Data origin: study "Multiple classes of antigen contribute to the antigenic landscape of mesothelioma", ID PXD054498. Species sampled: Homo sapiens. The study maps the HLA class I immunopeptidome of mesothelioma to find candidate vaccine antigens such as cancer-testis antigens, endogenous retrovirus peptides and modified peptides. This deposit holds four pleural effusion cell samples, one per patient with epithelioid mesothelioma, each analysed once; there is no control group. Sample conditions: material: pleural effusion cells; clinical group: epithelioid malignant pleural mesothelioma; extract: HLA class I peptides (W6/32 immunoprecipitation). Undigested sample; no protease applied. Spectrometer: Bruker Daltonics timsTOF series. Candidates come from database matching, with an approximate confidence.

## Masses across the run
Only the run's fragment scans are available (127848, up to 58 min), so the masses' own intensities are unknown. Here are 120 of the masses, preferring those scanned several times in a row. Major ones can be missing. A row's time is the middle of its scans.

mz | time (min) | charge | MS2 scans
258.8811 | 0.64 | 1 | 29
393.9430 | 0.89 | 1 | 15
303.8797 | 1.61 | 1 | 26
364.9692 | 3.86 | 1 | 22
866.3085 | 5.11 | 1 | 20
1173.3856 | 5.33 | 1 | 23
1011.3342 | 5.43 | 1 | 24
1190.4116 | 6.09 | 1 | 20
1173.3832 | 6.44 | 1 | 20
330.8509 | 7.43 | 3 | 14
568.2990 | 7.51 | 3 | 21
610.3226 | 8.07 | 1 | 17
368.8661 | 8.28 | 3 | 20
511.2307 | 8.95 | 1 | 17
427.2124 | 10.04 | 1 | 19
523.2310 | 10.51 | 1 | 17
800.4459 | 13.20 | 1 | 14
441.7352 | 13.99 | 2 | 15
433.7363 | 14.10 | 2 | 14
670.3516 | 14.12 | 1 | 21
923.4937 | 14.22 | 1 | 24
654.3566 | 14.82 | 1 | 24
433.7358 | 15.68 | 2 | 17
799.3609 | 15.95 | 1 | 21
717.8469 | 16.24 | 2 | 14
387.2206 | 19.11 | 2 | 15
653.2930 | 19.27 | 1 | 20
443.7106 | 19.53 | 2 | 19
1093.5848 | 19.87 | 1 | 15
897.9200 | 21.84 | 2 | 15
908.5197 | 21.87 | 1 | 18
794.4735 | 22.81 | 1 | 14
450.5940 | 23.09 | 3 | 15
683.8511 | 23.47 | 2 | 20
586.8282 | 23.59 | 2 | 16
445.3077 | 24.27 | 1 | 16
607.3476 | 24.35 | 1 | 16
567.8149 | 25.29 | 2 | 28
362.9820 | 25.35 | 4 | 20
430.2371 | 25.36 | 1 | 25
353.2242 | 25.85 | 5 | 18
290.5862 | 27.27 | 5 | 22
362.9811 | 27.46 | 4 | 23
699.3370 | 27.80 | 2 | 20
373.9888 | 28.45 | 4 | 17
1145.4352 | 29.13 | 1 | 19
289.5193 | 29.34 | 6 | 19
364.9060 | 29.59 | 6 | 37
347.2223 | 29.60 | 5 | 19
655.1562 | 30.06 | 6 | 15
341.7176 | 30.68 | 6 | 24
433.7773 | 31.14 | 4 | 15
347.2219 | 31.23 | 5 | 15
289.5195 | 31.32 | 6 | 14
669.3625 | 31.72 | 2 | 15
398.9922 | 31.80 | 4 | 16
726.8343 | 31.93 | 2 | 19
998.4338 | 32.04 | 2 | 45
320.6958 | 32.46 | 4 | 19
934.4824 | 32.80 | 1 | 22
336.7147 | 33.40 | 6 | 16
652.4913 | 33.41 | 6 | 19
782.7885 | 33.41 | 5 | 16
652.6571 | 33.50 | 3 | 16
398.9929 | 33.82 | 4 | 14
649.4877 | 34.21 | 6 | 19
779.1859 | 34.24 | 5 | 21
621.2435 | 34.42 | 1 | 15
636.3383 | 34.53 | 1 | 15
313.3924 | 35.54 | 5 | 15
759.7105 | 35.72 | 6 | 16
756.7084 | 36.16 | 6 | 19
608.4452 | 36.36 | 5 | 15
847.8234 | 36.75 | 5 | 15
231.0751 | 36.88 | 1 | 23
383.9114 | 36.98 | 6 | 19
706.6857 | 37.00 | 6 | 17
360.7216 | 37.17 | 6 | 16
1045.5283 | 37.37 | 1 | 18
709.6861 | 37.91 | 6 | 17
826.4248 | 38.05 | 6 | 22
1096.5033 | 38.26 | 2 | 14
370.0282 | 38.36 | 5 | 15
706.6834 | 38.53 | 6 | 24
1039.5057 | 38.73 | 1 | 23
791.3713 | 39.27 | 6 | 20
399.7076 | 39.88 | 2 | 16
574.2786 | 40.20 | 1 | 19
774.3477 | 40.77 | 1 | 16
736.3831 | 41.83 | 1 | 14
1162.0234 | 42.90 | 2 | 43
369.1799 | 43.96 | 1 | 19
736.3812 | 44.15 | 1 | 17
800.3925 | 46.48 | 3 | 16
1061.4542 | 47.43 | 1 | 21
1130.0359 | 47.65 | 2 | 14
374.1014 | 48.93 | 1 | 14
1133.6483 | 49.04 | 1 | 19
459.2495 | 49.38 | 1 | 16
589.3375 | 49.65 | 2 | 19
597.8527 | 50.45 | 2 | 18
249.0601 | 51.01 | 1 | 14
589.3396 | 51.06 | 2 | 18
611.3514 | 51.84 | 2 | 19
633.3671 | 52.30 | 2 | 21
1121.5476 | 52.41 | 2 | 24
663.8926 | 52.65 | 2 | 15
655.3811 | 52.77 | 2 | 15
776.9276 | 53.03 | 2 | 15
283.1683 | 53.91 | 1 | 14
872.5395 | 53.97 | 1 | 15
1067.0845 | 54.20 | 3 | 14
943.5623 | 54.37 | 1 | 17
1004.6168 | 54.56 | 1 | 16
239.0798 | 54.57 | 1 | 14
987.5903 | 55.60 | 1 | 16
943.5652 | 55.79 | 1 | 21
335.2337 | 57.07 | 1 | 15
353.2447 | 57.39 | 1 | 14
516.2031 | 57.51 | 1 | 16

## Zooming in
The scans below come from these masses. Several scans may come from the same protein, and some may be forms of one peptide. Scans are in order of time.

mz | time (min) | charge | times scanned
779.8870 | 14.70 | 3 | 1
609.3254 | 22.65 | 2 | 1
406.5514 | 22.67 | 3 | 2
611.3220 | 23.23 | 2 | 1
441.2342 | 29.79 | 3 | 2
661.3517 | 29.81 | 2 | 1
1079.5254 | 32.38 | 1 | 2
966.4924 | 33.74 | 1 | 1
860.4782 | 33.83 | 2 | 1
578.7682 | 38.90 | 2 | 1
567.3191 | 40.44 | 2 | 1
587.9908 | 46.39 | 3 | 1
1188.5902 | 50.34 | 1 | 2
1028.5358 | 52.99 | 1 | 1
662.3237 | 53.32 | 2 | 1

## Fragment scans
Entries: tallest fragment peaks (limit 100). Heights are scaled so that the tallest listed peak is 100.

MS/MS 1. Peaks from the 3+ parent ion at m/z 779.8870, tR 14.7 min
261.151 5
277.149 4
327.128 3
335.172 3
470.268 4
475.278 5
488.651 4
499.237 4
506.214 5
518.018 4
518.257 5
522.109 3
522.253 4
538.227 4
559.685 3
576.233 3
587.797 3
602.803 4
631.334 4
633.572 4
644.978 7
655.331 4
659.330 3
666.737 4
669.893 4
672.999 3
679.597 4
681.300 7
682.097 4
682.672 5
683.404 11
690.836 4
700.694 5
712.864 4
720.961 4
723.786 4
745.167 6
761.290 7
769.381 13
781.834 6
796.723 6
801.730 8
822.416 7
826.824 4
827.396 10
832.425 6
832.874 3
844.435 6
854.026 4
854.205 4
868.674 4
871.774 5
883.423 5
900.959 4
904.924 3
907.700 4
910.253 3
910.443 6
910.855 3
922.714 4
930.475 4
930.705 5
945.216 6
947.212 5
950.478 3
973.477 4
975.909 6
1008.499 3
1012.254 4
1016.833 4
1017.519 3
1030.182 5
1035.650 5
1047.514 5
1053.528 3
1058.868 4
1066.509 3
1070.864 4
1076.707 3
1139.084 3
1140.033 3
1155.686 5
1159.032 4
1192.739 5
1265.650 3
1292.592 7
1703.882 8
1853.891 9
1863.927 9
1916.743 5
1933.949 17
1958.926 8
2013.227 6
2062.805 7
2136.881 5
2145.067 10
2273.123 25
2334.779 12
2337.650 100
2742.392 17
Matched peaks: none
Top hit: none found

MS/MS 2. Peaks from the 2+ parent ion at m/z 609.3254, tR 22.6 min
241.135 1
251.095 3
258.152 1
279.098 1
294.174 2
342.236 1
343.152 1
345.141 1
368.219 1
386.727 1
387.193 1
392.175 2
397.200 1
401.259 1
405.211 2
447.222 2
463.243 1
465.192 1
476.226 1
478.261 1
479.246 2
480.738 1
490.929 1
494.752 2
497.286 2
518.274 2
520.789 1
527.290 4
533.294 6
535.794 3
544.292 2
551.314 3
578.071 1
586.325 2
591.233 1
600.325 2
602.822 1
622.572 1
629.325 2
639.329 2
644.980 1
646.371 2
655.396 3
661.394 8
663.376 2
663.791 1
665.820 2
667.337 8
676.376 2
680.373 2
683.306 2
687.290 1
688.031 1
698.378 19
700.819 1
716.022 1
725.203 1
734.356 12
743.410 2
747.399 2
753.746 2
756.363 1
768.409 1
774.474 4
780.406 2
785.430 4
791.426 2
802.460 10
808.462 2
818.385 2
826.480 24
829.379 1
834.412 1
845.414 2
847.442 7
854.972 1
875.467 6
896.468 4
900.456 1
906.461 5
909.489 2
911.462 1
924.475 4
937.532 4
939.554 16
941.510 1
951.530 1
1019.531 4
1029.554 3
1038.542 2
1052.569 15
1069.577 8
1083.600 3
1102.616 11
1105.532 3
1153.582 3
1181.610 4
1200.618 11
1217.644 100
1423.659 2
Matched peaks: 251.095 -> a2; 279.098 -> b2; 294.174 -> y2; 392.175 -> b3; 405.211 -> y3-H2O; 518.274 -> b8-NH3 2+; 533.294 -> y4-H2O; 551.314 -> y4; 600.325 -> parent-H2O 2+; 667.337 -> b5; 680.373 -> y5-H2O; 698.378 -> y5; 808.462 -> y6-H2O; 826.480 -> y6; 896.468 -> a7; 906.461 -> b7-H2O; 924.475 -> b7; 939.554 -> y7; 1052.569 -> b8; 1102.616 -> y8; 1217.644 -> parent
Top hit: DYLKFKEKF
Match confidence: 99%

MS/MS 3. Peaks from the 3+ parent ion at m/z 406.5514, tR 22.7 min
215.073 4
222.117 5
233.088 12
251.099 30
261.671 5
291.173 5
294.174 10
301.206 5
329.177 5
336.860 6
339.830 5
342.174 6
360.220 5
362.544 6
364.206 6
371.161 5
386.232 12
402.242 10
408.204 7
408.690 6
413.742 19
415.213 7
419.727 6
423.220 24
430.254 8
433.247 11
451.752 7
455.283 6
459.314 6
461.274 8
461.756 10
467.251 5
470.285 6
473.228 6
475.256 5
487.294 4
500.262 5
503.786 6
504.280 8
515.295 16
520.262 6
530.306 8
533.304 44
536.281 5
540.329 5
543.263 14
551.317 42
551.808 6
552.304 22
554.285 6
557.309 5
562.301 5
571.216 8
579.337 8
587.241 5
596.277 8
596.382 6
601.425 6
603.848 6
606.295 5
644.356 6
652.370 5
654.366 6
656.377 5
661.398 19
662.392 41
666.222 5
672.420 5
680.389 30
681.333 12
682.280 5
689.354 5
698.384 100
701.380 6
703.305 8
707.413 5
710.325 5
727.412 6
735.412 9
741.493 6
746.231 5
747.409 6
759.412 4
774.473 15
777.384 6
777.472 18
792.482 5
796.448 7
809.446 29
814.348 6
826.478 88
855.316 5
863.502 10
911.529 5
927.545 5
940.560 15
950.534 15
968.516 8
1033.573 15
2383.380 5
The same neutral mass as scan 2, in a different charge state and at about the same time. The peaks in common include scan 2's y2, y4, y5 and y6.
Matched peaks: 251.099 -> a2; 294.174 -> y2; 386.232 -> int KEK; 413.742 -> y6 2+; 423.220 -> y3; 461.274 -> y7-H2O 2+; 470.285 -> y7 2+; 533.304 -> y4-H2O; 551.317 -> y4; 551.808 -> y8 2+; 698.384 -> y5; 809.446 -> y6-NH3; 826.478 -> y6
Top hit: DYLKFKEKF
Match confidence: 99%

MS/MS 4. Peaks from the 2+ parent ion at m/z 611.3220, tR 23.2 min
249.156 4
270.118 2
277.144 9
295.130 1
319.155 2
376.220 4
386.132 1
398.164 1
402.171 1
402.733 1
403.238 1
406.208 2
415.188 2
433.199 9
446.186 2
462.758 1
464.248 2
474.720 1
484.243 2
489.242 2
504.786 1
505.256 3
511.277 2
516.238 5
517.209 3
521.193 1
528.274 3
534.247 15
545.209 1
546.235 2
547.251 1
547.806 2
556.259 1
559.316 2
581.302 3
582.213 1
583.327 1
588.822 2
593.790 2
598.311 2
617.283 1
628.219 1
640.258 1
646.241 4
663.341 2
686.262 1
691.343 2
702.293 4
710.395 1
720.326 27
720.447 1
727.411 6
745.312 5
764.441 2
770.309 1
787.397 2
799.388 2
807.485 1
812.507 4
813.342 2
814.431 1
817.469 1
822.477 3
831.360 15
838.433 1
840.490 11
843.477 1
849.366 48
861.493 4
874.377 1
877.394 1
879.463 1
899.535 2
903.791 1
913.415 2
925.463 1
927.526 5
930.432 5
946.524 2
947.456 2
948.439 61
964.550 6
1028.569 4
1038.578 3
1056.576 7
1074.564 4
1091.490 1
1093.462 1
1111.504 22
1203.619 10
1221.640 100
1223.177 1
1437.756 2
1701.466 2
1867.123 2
Matched peaks: 295.130 -> y2; 528.274 -> b4; 581.302 -> b5-H2O; 710.395 -> b6-NH3; 727.411 -> b6; 812.507 -> a7; 822.477 -> b7-H2O; 840.490 -> b7; 899.535 -> a8; 927.526 -> b8; 946.524 -> y8-NH3; 1028.569 -> a9; 1038.578 -> b9-H2O; 1056.576 -> b9; 1074.564 -> y9-H2O; 1221.640 -> parent
Top hit: EELRAKLSEF
Match confidence: 90%

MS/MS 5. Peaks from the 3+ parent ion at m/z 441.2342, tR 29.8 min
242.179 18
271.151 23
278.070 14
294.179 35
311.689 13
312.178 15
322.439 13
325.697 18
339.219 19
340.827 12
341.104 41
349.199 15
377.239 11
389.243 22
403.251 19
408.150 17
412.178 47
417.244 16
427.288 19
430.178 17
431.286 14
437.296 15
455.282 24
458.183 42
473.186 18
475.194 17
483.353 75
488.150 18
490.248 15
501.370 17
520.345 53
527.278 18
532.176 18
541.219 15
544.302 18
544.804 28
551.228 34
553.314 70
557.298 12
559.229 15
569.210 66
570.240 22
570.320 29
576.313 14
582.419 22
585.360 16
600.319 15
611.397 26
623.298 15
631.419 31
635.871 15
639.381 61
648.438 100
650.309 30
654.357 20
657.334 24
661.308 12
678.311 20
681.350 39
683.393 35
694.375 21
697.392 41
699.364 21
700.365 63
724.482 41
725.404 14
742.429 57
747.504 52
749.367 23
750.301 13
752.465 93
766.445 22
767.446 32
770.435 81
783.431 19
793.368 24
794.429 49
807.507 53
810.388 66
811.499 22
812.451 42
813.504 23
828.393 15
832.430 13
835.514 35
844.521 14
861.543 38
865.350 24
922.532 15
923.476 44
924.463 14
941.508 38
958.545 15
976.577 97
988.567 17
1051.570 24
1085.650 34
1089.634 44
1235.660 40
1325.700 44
Matched peaks: 294.179 -> y2; 431.286 -> y7 2+; 520.345 -> y4; 544.302 -> y9-H2O 2+; 544.804 -> y9-NH3 2+; 553.314 -> y9 2+; 631.419 -> y5-NH3; 648.438 -> y5; 747.504 -> y6; 844.521 -> y7-NH3; 861.543 -> y7; 976.577 -> y8
Top hit: SEEDNVKLLKF
Match confidence: 99%

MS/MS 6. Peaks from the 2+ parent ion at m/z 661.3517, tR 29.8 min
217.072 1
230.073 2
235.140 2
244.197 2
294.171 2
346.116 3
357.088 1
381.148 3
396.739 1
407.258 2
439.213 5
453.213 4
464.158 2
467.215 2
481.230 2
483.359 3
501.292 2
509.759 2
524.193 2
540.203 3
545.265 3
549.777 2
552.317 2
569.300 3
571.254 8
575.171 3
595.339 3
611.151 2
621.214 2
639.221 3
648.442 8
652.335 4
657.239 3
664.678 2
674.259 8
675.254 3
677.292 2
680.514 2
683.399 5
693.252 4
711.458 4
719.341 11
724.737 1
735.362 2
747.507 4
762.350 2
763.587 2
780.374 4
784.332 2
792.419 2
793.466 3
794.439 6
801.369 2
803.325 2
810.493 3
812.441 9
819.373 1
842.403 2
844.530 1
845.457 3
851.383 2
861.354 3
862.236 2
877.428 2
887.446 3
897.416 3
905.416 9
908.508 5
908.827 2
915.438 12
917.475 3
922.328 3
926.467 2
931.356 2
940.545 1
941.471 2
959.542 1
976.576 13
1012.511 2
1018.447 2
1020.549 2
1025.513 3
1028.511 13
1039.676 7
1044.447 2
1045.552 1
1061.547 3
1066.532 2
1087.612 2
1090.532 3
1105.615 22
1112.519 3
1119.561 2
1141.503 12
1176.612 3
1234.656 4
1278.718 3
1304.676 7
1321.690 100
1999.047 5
Same neutral mass as scan 5, in a different charge state and at about the same time. Shared peaks include that scan's y2, y5, y6 and y8.
Matched peaks: 217.072 -> b2; 294.171 -> y2; 346.116 -> b3; 407.258 -> y3; 483.359 -> int KLLK; 575.171 -> b5; 648.442 -> y5; 652.335 -> parent-H2O 2+; 657.239 -> b6-NH3; 674.259 -> b6; 675.254 -> b6 13C; 747.507 -> y6; 784.332 -> b7-H2O; 844.530 -> y7-NH3; 887.446 -> a8; 897.416 -> b8-H2O; 915.438 -> b8; 959.542 -> y8-NH3; 976.576 -> y8; 1028.511 -> b9; 1087.612 -> y9-H2O; 1105.615 -> y9; 1234.656 -> y10; 1321.690 -> parent
Top hit: SEEDNVKLLKF
Match confidence: 99%

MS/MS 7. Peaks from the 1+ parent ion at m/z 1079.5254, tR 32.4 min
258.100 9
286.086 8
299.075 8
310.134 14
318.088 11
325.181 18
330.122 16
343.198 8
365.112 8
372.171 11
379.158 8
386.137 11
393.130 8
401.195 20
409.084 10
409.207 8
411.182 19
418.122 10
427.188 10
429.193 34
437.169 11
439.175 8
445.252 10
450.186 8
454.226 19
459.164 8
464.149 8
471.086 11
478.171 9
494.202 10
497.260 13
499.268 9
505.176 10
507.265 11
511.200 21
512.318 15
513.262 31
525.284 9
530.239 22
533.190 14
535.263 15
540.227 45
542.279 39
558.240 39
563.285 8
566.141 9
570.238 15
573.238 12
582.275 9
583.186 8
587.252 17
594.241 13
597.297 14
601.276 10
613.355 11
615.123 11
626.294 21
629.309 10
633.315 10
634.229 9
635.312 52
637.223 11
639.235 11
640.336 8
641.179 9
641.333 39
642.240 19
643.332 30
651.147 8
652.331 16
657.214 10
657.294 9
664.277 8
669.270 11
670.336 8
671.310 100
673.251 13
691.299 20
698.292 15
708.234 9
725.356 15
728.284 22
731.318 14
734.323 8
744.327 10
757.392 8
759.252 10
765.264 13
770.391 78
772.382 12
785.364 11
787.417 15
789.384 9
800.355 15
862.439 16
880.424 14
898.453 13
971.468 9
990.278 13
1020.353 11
Matched peaks: 310.134 -> y2; 330.122 -> b3; 401.195 -> a4; 409.207 -> y3; 411.182 -> b4-H2O; 429.193 -> b4; 530.239 -> a5; 540.227 -> b5-H2O; 558.240 -> b5; 633.315 -> y5-H2O; 643.332 -> a6; 671.310 -> b6; 770.391 -> b7; 880.424 -> b8-H2O; 898.453 -> b8
Top hit: EEAVELVQY
Match confidence: 99%

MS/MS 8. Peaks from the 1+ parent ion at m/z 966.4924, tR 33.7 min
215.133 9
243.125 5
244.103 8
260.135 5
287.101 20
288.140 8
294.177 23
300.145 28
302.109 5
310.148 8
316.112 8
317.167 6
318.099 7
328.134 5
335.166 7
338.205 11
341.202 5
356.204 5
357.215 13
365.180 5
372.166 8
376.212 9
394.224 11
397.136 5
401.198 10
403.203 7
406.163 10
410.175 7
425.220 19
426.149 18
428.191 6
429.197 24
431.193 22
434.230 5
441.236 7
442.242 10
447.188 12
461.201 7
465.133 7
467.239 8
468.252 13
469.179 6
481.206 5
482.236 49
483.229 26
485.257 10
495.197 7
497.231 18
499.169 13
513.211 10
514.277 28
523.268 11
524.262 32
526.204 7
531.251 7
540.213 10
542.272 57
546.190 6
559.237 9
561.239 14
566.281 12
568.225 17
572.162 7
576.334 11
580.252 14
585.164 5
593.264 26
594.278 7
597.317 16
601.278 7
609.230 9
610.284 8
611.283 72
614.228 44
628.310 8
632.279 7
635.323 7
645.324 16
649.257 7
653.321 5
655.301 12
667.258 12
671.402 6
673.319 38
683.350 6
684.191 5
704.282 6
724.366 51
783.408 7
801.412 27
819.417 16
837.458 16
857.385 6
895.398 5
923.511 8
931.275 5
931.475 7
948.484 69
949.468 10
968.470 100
Matched peaks: 215.133 -> a2; 243.125 -> b2; 294.177 -> y2; 317.167 -> int GMK; 356.204 -> b3; 425.220 -> y3; 431.193 -> int IEGM; 467.239 -> b4-H2O; 482.236 -> y4; 485.257 -> b4; 514.277 -> a5; 524.262 -> b5-H2O; 542.272 -> b5; 593.264 -> y5-H2O; 611.283 -> y5; 645.324 -> a6; 655.301 -> b6-H2O; 673.319 -> b6; 724.366 -> y6; 783.408 -> b7-H2O; 801.412 -> b7; 819.417 -> y7-H2O; 837.458 -> y7; 948.484 -> parent-H2O; 949.468 -> parent-NH3
Top hit: EIIEGMKF
Match confidence: 99%

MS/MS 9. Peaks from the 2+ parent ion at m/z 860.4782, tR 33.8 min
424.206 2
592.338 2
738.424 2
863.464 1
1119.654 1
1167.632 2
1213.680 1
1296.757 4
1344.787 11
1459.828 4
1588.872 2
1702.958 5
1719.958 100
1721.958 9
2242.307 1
Matched peaks: 424.206 -> y3; 592.338 -> b10 2+; 738.424 -> y12 2+; 1119.654 -> y9; 1296.757 -> b11; 1344.787 -> y11; 1459.828 -> b12; 1588.872 -> b13; 1719.958 -> parent
Top hit: MLMPKKNRIAIYEL
Match confidence: 99%

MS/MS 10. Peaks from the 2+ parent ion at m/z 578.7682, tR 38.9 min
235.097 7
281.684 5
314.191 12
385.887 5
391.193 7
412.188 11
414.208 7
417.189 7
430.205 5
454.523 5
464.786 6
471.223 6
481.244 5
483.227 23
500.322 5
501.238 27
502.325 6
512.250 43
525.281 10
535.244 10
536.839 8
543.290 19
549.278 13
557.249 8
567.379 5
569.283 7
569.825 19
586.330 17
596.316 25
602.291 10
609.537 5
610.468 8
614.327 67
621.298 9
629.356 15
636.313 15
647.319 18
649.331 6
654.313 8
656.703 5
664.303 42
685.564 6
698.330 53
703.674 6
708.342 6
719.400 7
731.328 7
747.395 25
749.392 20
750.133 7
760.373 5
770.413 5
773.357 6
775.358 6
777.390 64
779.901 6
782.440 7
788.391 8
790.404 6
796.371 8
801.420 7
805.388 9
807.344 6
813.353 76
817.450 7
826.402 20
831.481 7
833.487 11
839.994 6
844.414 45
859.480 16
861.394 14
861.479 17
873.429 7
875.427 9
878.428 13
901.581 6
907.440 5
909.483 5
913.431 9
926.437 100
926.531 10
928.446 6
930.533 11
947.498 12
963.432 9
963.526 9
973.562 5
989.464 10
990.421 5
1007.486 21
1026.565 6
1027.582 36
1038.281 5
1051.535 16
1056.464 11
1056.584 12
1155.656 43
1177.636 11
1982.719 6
Matched peaks: 430.205 -> int DWK; 501.238 -> int DWKA; 512.250 -> y4; 543.290 -> int IDWK; 549.278 -> int WKAY; 698.330 -> y5; 813.353 -> y6; 826.402 -> b7-H2O; 844.414 -> b7; 926.437 -> y7; 989.464 -> b8-H2O
Top hit: TEIDWKAYM
Match confidence: 99%

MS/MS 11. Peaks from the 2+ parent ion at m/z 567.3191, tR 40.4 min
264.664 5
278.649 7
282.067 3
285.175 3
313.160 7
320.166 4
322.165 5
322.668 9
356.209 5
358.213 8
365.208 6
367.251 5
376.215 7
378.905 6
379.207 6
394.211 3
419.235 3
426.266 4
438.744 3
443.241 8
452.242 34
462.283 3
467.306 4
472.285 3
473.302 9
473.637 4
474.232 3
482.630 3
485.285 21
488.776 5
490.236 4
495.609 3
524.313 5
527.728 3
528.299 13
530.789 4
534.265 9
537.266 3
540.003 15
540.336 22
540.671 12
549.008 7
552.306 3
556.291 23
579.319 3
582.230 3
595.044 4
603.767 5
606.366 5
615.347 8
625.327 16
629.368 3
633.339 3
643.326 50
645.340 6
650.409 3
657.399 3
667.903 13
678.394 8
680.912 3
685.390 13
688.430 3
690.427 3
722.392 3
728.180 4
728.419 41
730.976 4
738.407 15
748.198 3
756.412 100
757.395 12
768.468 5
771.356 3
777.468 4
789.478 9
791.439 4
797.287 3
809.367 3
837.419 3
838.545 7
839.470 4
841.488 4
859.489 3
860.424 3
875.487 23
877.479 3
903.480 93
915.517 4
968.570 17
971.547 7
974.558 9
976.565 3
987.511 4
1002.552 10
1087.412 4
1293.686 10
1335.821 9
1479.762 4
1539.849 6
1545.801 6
Matched peaks: 278.649 -> b4 2+; 313.160 -> b5-H2O 2+; 320.166 -> b2; 322.165 -> b5 2+; 358.213 -> y6 2+; 419.235 -> b3; 443.241 -> b7-H2O 2+; 452.242 -> b7 2+; 473.302 -> y4-H2O; 528.299 -> a4; 556.291 -> b4; 625.327 -> b5-H2O; 643.326 -> b5; 728.419 -> a6; 738.407 -> b6-H2O; 756.412 -> b6; 875.487 -> a7; 903.480 -> b7; 974.558 -> a8; 1002.552 -> b8
Top hit: YRVHSIFVL
Match confidence: 99%

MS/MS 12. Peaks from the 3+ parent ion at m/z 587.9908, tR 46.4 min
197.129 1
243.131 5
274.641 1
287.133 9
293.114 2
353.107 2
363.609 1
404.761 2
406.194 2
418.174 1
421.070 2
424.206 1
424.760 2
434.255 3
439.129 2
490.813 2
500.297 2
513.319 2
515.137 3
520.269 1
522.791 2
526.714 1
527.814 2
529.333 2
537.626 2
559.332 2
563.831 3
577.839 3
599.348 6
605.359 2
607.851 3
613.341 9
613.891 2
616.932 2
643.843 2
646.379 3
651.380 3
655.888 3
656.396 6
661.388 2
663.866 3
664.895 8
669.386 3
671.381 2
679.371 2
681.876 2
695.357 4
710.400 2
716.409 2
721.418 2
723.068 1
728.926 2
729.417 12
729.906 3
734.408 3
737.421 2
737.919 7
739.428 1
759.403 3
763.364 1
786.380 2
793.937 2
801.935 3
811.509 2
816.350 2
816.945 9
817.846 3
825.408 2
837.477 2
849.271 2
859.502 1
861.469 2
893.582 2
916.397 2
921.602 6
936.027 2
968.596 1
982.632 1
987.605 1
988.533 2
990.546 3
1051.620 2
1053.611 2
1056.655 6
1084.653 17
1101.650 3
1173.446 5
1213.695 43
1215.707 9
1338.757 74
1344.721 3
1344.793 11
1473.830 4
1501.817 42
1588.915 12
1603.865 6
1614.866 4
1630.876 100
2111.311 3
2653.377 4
Against scan 9, this peptide measures about 42.01 Da heavier. Shared peaks include scan 9's y3 and y11. Shifted by that mass, divided by the ion's charge: scan 9's b10 2+ to 613.341, b11 to 1338.757, b12 to 1501.817, b13 to 1630.876.
Matched peaks: 243.131 -> y2-H2O; 287.133 -> b2; 293.114 -> int YE; 406.194 -> y3-H2O; 418.174 -> b3; 424.206 -> y3; 577.839 -> b9 2+; 613.341 -> b10 2+; 661.388 -> b11-NH3 2+; 721.418 -> y6; 729.417 -> y12-H2O 2+; 729.906 -> y12-NH3 2+; 859.502 -> y7-H2O; 1101.650 -> y9-H2O; 1338.757 -> b11; 1344.793 -> y11; 1473.830 -> a12; 1501.817 -> b12; 1588.915 -> y13; 1630.876 -> b13
Top hit: (+42.01)-MLMPKKNRIAIYEL
Match confidence: 99%

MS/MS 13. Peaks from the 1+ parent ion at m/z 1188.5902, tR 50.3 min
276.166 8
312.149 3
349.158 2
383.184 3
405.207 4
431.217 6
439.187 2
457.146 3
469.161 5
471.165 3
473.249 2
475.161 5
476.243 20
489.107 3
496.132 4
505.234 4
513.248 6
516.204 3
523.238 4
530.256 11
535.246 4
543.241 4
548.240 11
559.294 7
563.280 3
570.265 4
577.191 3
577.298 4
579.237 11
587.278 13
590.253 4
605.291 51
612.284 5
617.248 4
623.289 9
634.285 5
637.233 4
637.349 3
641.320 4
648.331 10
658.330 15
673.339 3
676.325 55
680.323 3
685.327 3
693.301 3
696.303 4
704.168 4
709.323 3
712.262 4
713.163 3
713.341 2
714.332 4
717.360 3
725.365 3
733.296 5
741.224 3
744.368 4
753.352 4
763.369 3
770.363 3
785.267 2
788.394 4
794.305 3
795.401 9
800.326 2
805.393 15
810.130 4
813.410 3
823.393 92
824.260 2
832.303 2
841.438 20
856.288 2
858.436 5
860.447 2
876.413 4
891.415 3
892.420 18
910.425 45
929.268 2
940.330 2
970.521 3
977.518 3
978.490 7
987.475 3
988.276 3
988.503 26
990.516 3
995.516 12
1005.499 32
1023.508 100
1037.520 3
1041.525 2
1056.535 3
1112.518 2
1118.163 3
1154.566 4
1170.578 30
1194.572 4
Matched peaks: 276.166 -> int FK; 405.207 -> int EFK; 476.243 -> b4; 577.298 -> a5; 587.278 -> b5-H2O; 605.291 -> b5; 648.331 -> a6; 676.325 -> b6; 713.341 -> y6; 795.401 -> a7; 823.393 -> b7; 841.438 -> y7; 892.420 -> b8-H2O; 910.425 -> b8; 988.503 -> y8; 995.516 -> a9; 1005.499 -> b9-H2O; 1023.508 -> b9; 1170.578 -> parent-H2O
Top hit: AEFKEAFSLF
Match confidence: 99%

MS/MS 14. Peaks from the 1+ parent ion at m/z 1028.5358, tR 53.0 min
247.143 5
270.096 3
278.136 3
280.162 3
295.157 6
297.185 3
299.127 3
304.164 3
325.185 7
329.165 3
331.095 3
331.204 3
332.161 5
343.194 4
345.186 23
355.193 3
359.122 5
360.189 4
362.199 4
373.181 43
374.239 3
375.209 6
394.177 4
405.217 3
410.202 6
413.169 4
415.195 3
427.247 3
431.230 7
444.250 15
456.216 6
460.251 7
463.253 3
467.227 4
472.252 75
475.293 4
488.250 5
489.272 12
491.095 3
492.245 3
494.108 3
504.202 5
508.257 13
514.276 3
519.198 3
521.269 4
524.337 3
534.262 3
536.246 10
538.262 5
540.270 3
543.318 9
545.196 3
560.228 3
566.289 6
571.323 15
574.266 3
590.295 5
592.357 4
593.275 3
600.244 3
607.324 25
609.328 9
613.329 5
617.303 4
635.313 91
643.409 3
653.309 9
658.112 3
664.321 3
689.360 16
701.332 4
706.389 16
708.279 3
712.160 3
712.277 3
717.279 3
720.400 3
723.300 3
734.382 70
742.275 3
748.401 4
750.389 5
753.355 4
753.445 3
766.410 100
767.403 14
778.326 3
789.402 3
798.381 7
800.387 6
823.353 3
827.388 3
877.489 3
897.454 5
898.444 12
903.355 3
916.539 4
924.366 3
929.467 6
Matched peaks: 295.157 -> y2; 304.164 -> int GFV; 332.161 -> int YPA; 360.189 -> b3; 373.181 -> int PAGF; 410.202 -> int FVY; 431.230 -> b4; 460.251 -> a5; 467.227 -> int GFVY; 472.252 -> int PAGFV; 488.250 -> b5; 607.324 -> a6; 617.303 -> b6-H2O; 635.313 -> b6; 706.389 -> a7; 734.382 -> b7; 766.410 -> y7; 767.403 -> y7 13C; 897.454 -> b8; 929.467 -> y8
Top hit: VYPAGFVYI
Match confidence: 99%

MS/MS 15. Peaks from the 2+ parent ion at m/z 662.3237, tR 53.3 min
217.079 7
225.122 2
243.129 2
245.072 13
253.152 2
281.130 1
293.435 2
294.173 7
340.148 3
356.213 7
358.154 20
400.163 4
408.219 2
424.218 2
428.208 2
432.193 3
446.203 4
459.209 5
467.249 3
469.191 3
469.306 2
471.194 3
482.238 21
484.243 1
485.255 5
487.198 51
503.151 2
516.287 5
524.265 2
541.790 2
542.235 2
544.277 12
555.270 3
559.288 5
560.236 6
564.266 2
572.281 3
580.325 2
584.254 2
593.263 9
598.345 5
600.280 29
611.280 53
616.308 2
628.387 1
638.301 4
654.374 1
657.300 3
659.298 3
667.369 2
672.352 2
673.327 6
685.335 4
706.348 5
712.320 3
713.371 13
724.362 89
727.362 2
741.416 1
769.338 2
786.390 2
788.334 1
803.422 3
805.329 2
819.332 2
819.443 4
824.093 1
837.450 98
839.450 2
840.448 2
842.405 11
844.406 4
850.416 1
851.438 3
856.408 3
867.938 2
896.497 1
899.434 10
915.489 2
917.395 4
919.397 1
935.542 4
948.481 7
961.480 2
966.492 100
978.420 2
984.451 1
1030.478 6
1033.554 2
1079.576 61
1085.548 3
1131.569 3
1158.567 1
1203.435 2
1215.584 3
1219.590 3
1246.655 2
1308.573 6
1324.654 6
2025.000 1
Against scan 8, the neutral mass is about 357.15 Da heavier. Recurring here: that scan's y2, y4, y5, y6 and y7. Shifted by that mass: scan 8's b2 to 600.280 (b5 here), b4 to 842.405 (b7 here), b5 to 899.434 (b8 here), b6 to 1030.478 (b9 here), b7 to 1158.567 (b10 here).
Matched peaks: 217.079 -> a2; 225.122 -> int EL-H2O; 243.129 -> int EL; 245.072 -> b2; 294.173 -> y2; 340.148 -> b3-H2O; 356.213 -> int LEI; 358.154 -> b3; 446.203 -> int EGMK; 459.209 -> a4; 469.191 -> b4-H2O; 482.238 -> y4; 485.255 -> int ELEI; 487.198 -> b4; 572.281 -> a5; 593.263 -> y5-H2O; 600.280 -> b5; 611.280 -> y5; 706.348 -> y6-H2O; 713.371 -> b6; 724.362 -> y6; 819.443 -> y7-H2O; 837.450 -> y7; 842.405 -> b7; 899.434 -> b8; 948.481 -> y8-H2O; 966.492 -> y8; 1030.478 -> b9; 1079.576 -> y9; 1158.567 -> b10
Top hit: DELEIIEGMKF
Match confidence: 99%

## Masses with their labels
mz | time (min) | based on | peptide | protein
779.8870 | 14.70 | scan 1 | unknown | -
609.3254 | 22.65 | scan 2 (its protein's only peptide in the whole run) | DYLKFKEKF | COA6 (rests on one peptide)
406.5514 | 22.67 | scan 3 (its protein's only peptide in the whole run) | DYLKFKEKF | COA6 (rests on one peptide)
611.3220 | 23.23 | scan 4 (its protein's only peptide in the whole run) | EELRAKLSEF | ERI1 (rests on one peptide)
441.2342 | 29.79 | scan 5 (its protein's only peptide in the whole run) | SEEDNVKLLKF | FLCN (rests on one peptide)
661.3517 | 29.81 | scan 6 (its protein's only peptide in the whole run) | SEEDNVKLLKF | FLCN (rests on one peptide)
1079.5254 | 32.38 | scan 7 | EEAVELVQY | MCM3
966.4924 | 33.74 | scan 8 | EIIEGMKF | HSPD1
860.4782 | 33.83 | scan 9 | MLMPKKNRIAIYEL | RPS10
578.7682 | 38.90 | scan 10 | TEIDWKAYM | ALG3
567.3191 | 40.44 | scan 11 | YRVHSIFVL | ALG3
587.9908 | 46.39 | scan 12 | (+42.01)-MLMPKKNRIAIYEL | RPS10
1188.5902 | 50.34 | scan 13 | AEFKEAFSLF | CALM1
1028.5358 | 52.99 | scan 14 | VYPAGFVYI | ALG3
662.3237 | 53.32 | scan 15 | DELEIIEGMKF | HSPD1

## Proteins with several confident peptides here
- Scans 8 and 15: 2 peptides of 60 kDa heat shock protein, mitochondrial (HSPD1, P10809). These scans cover residues 209-219 of its 573 residues.
- Scans 10, 11 and 14: 3 peptides of Dol-P-Man:Man(5)GlcNAc(2)-PP-Dol alpha-1,3-mannosyltransferase (ALG3, Q92685). These scans cover residues 67-75, 99-107 and 162-170 of its 438 residues.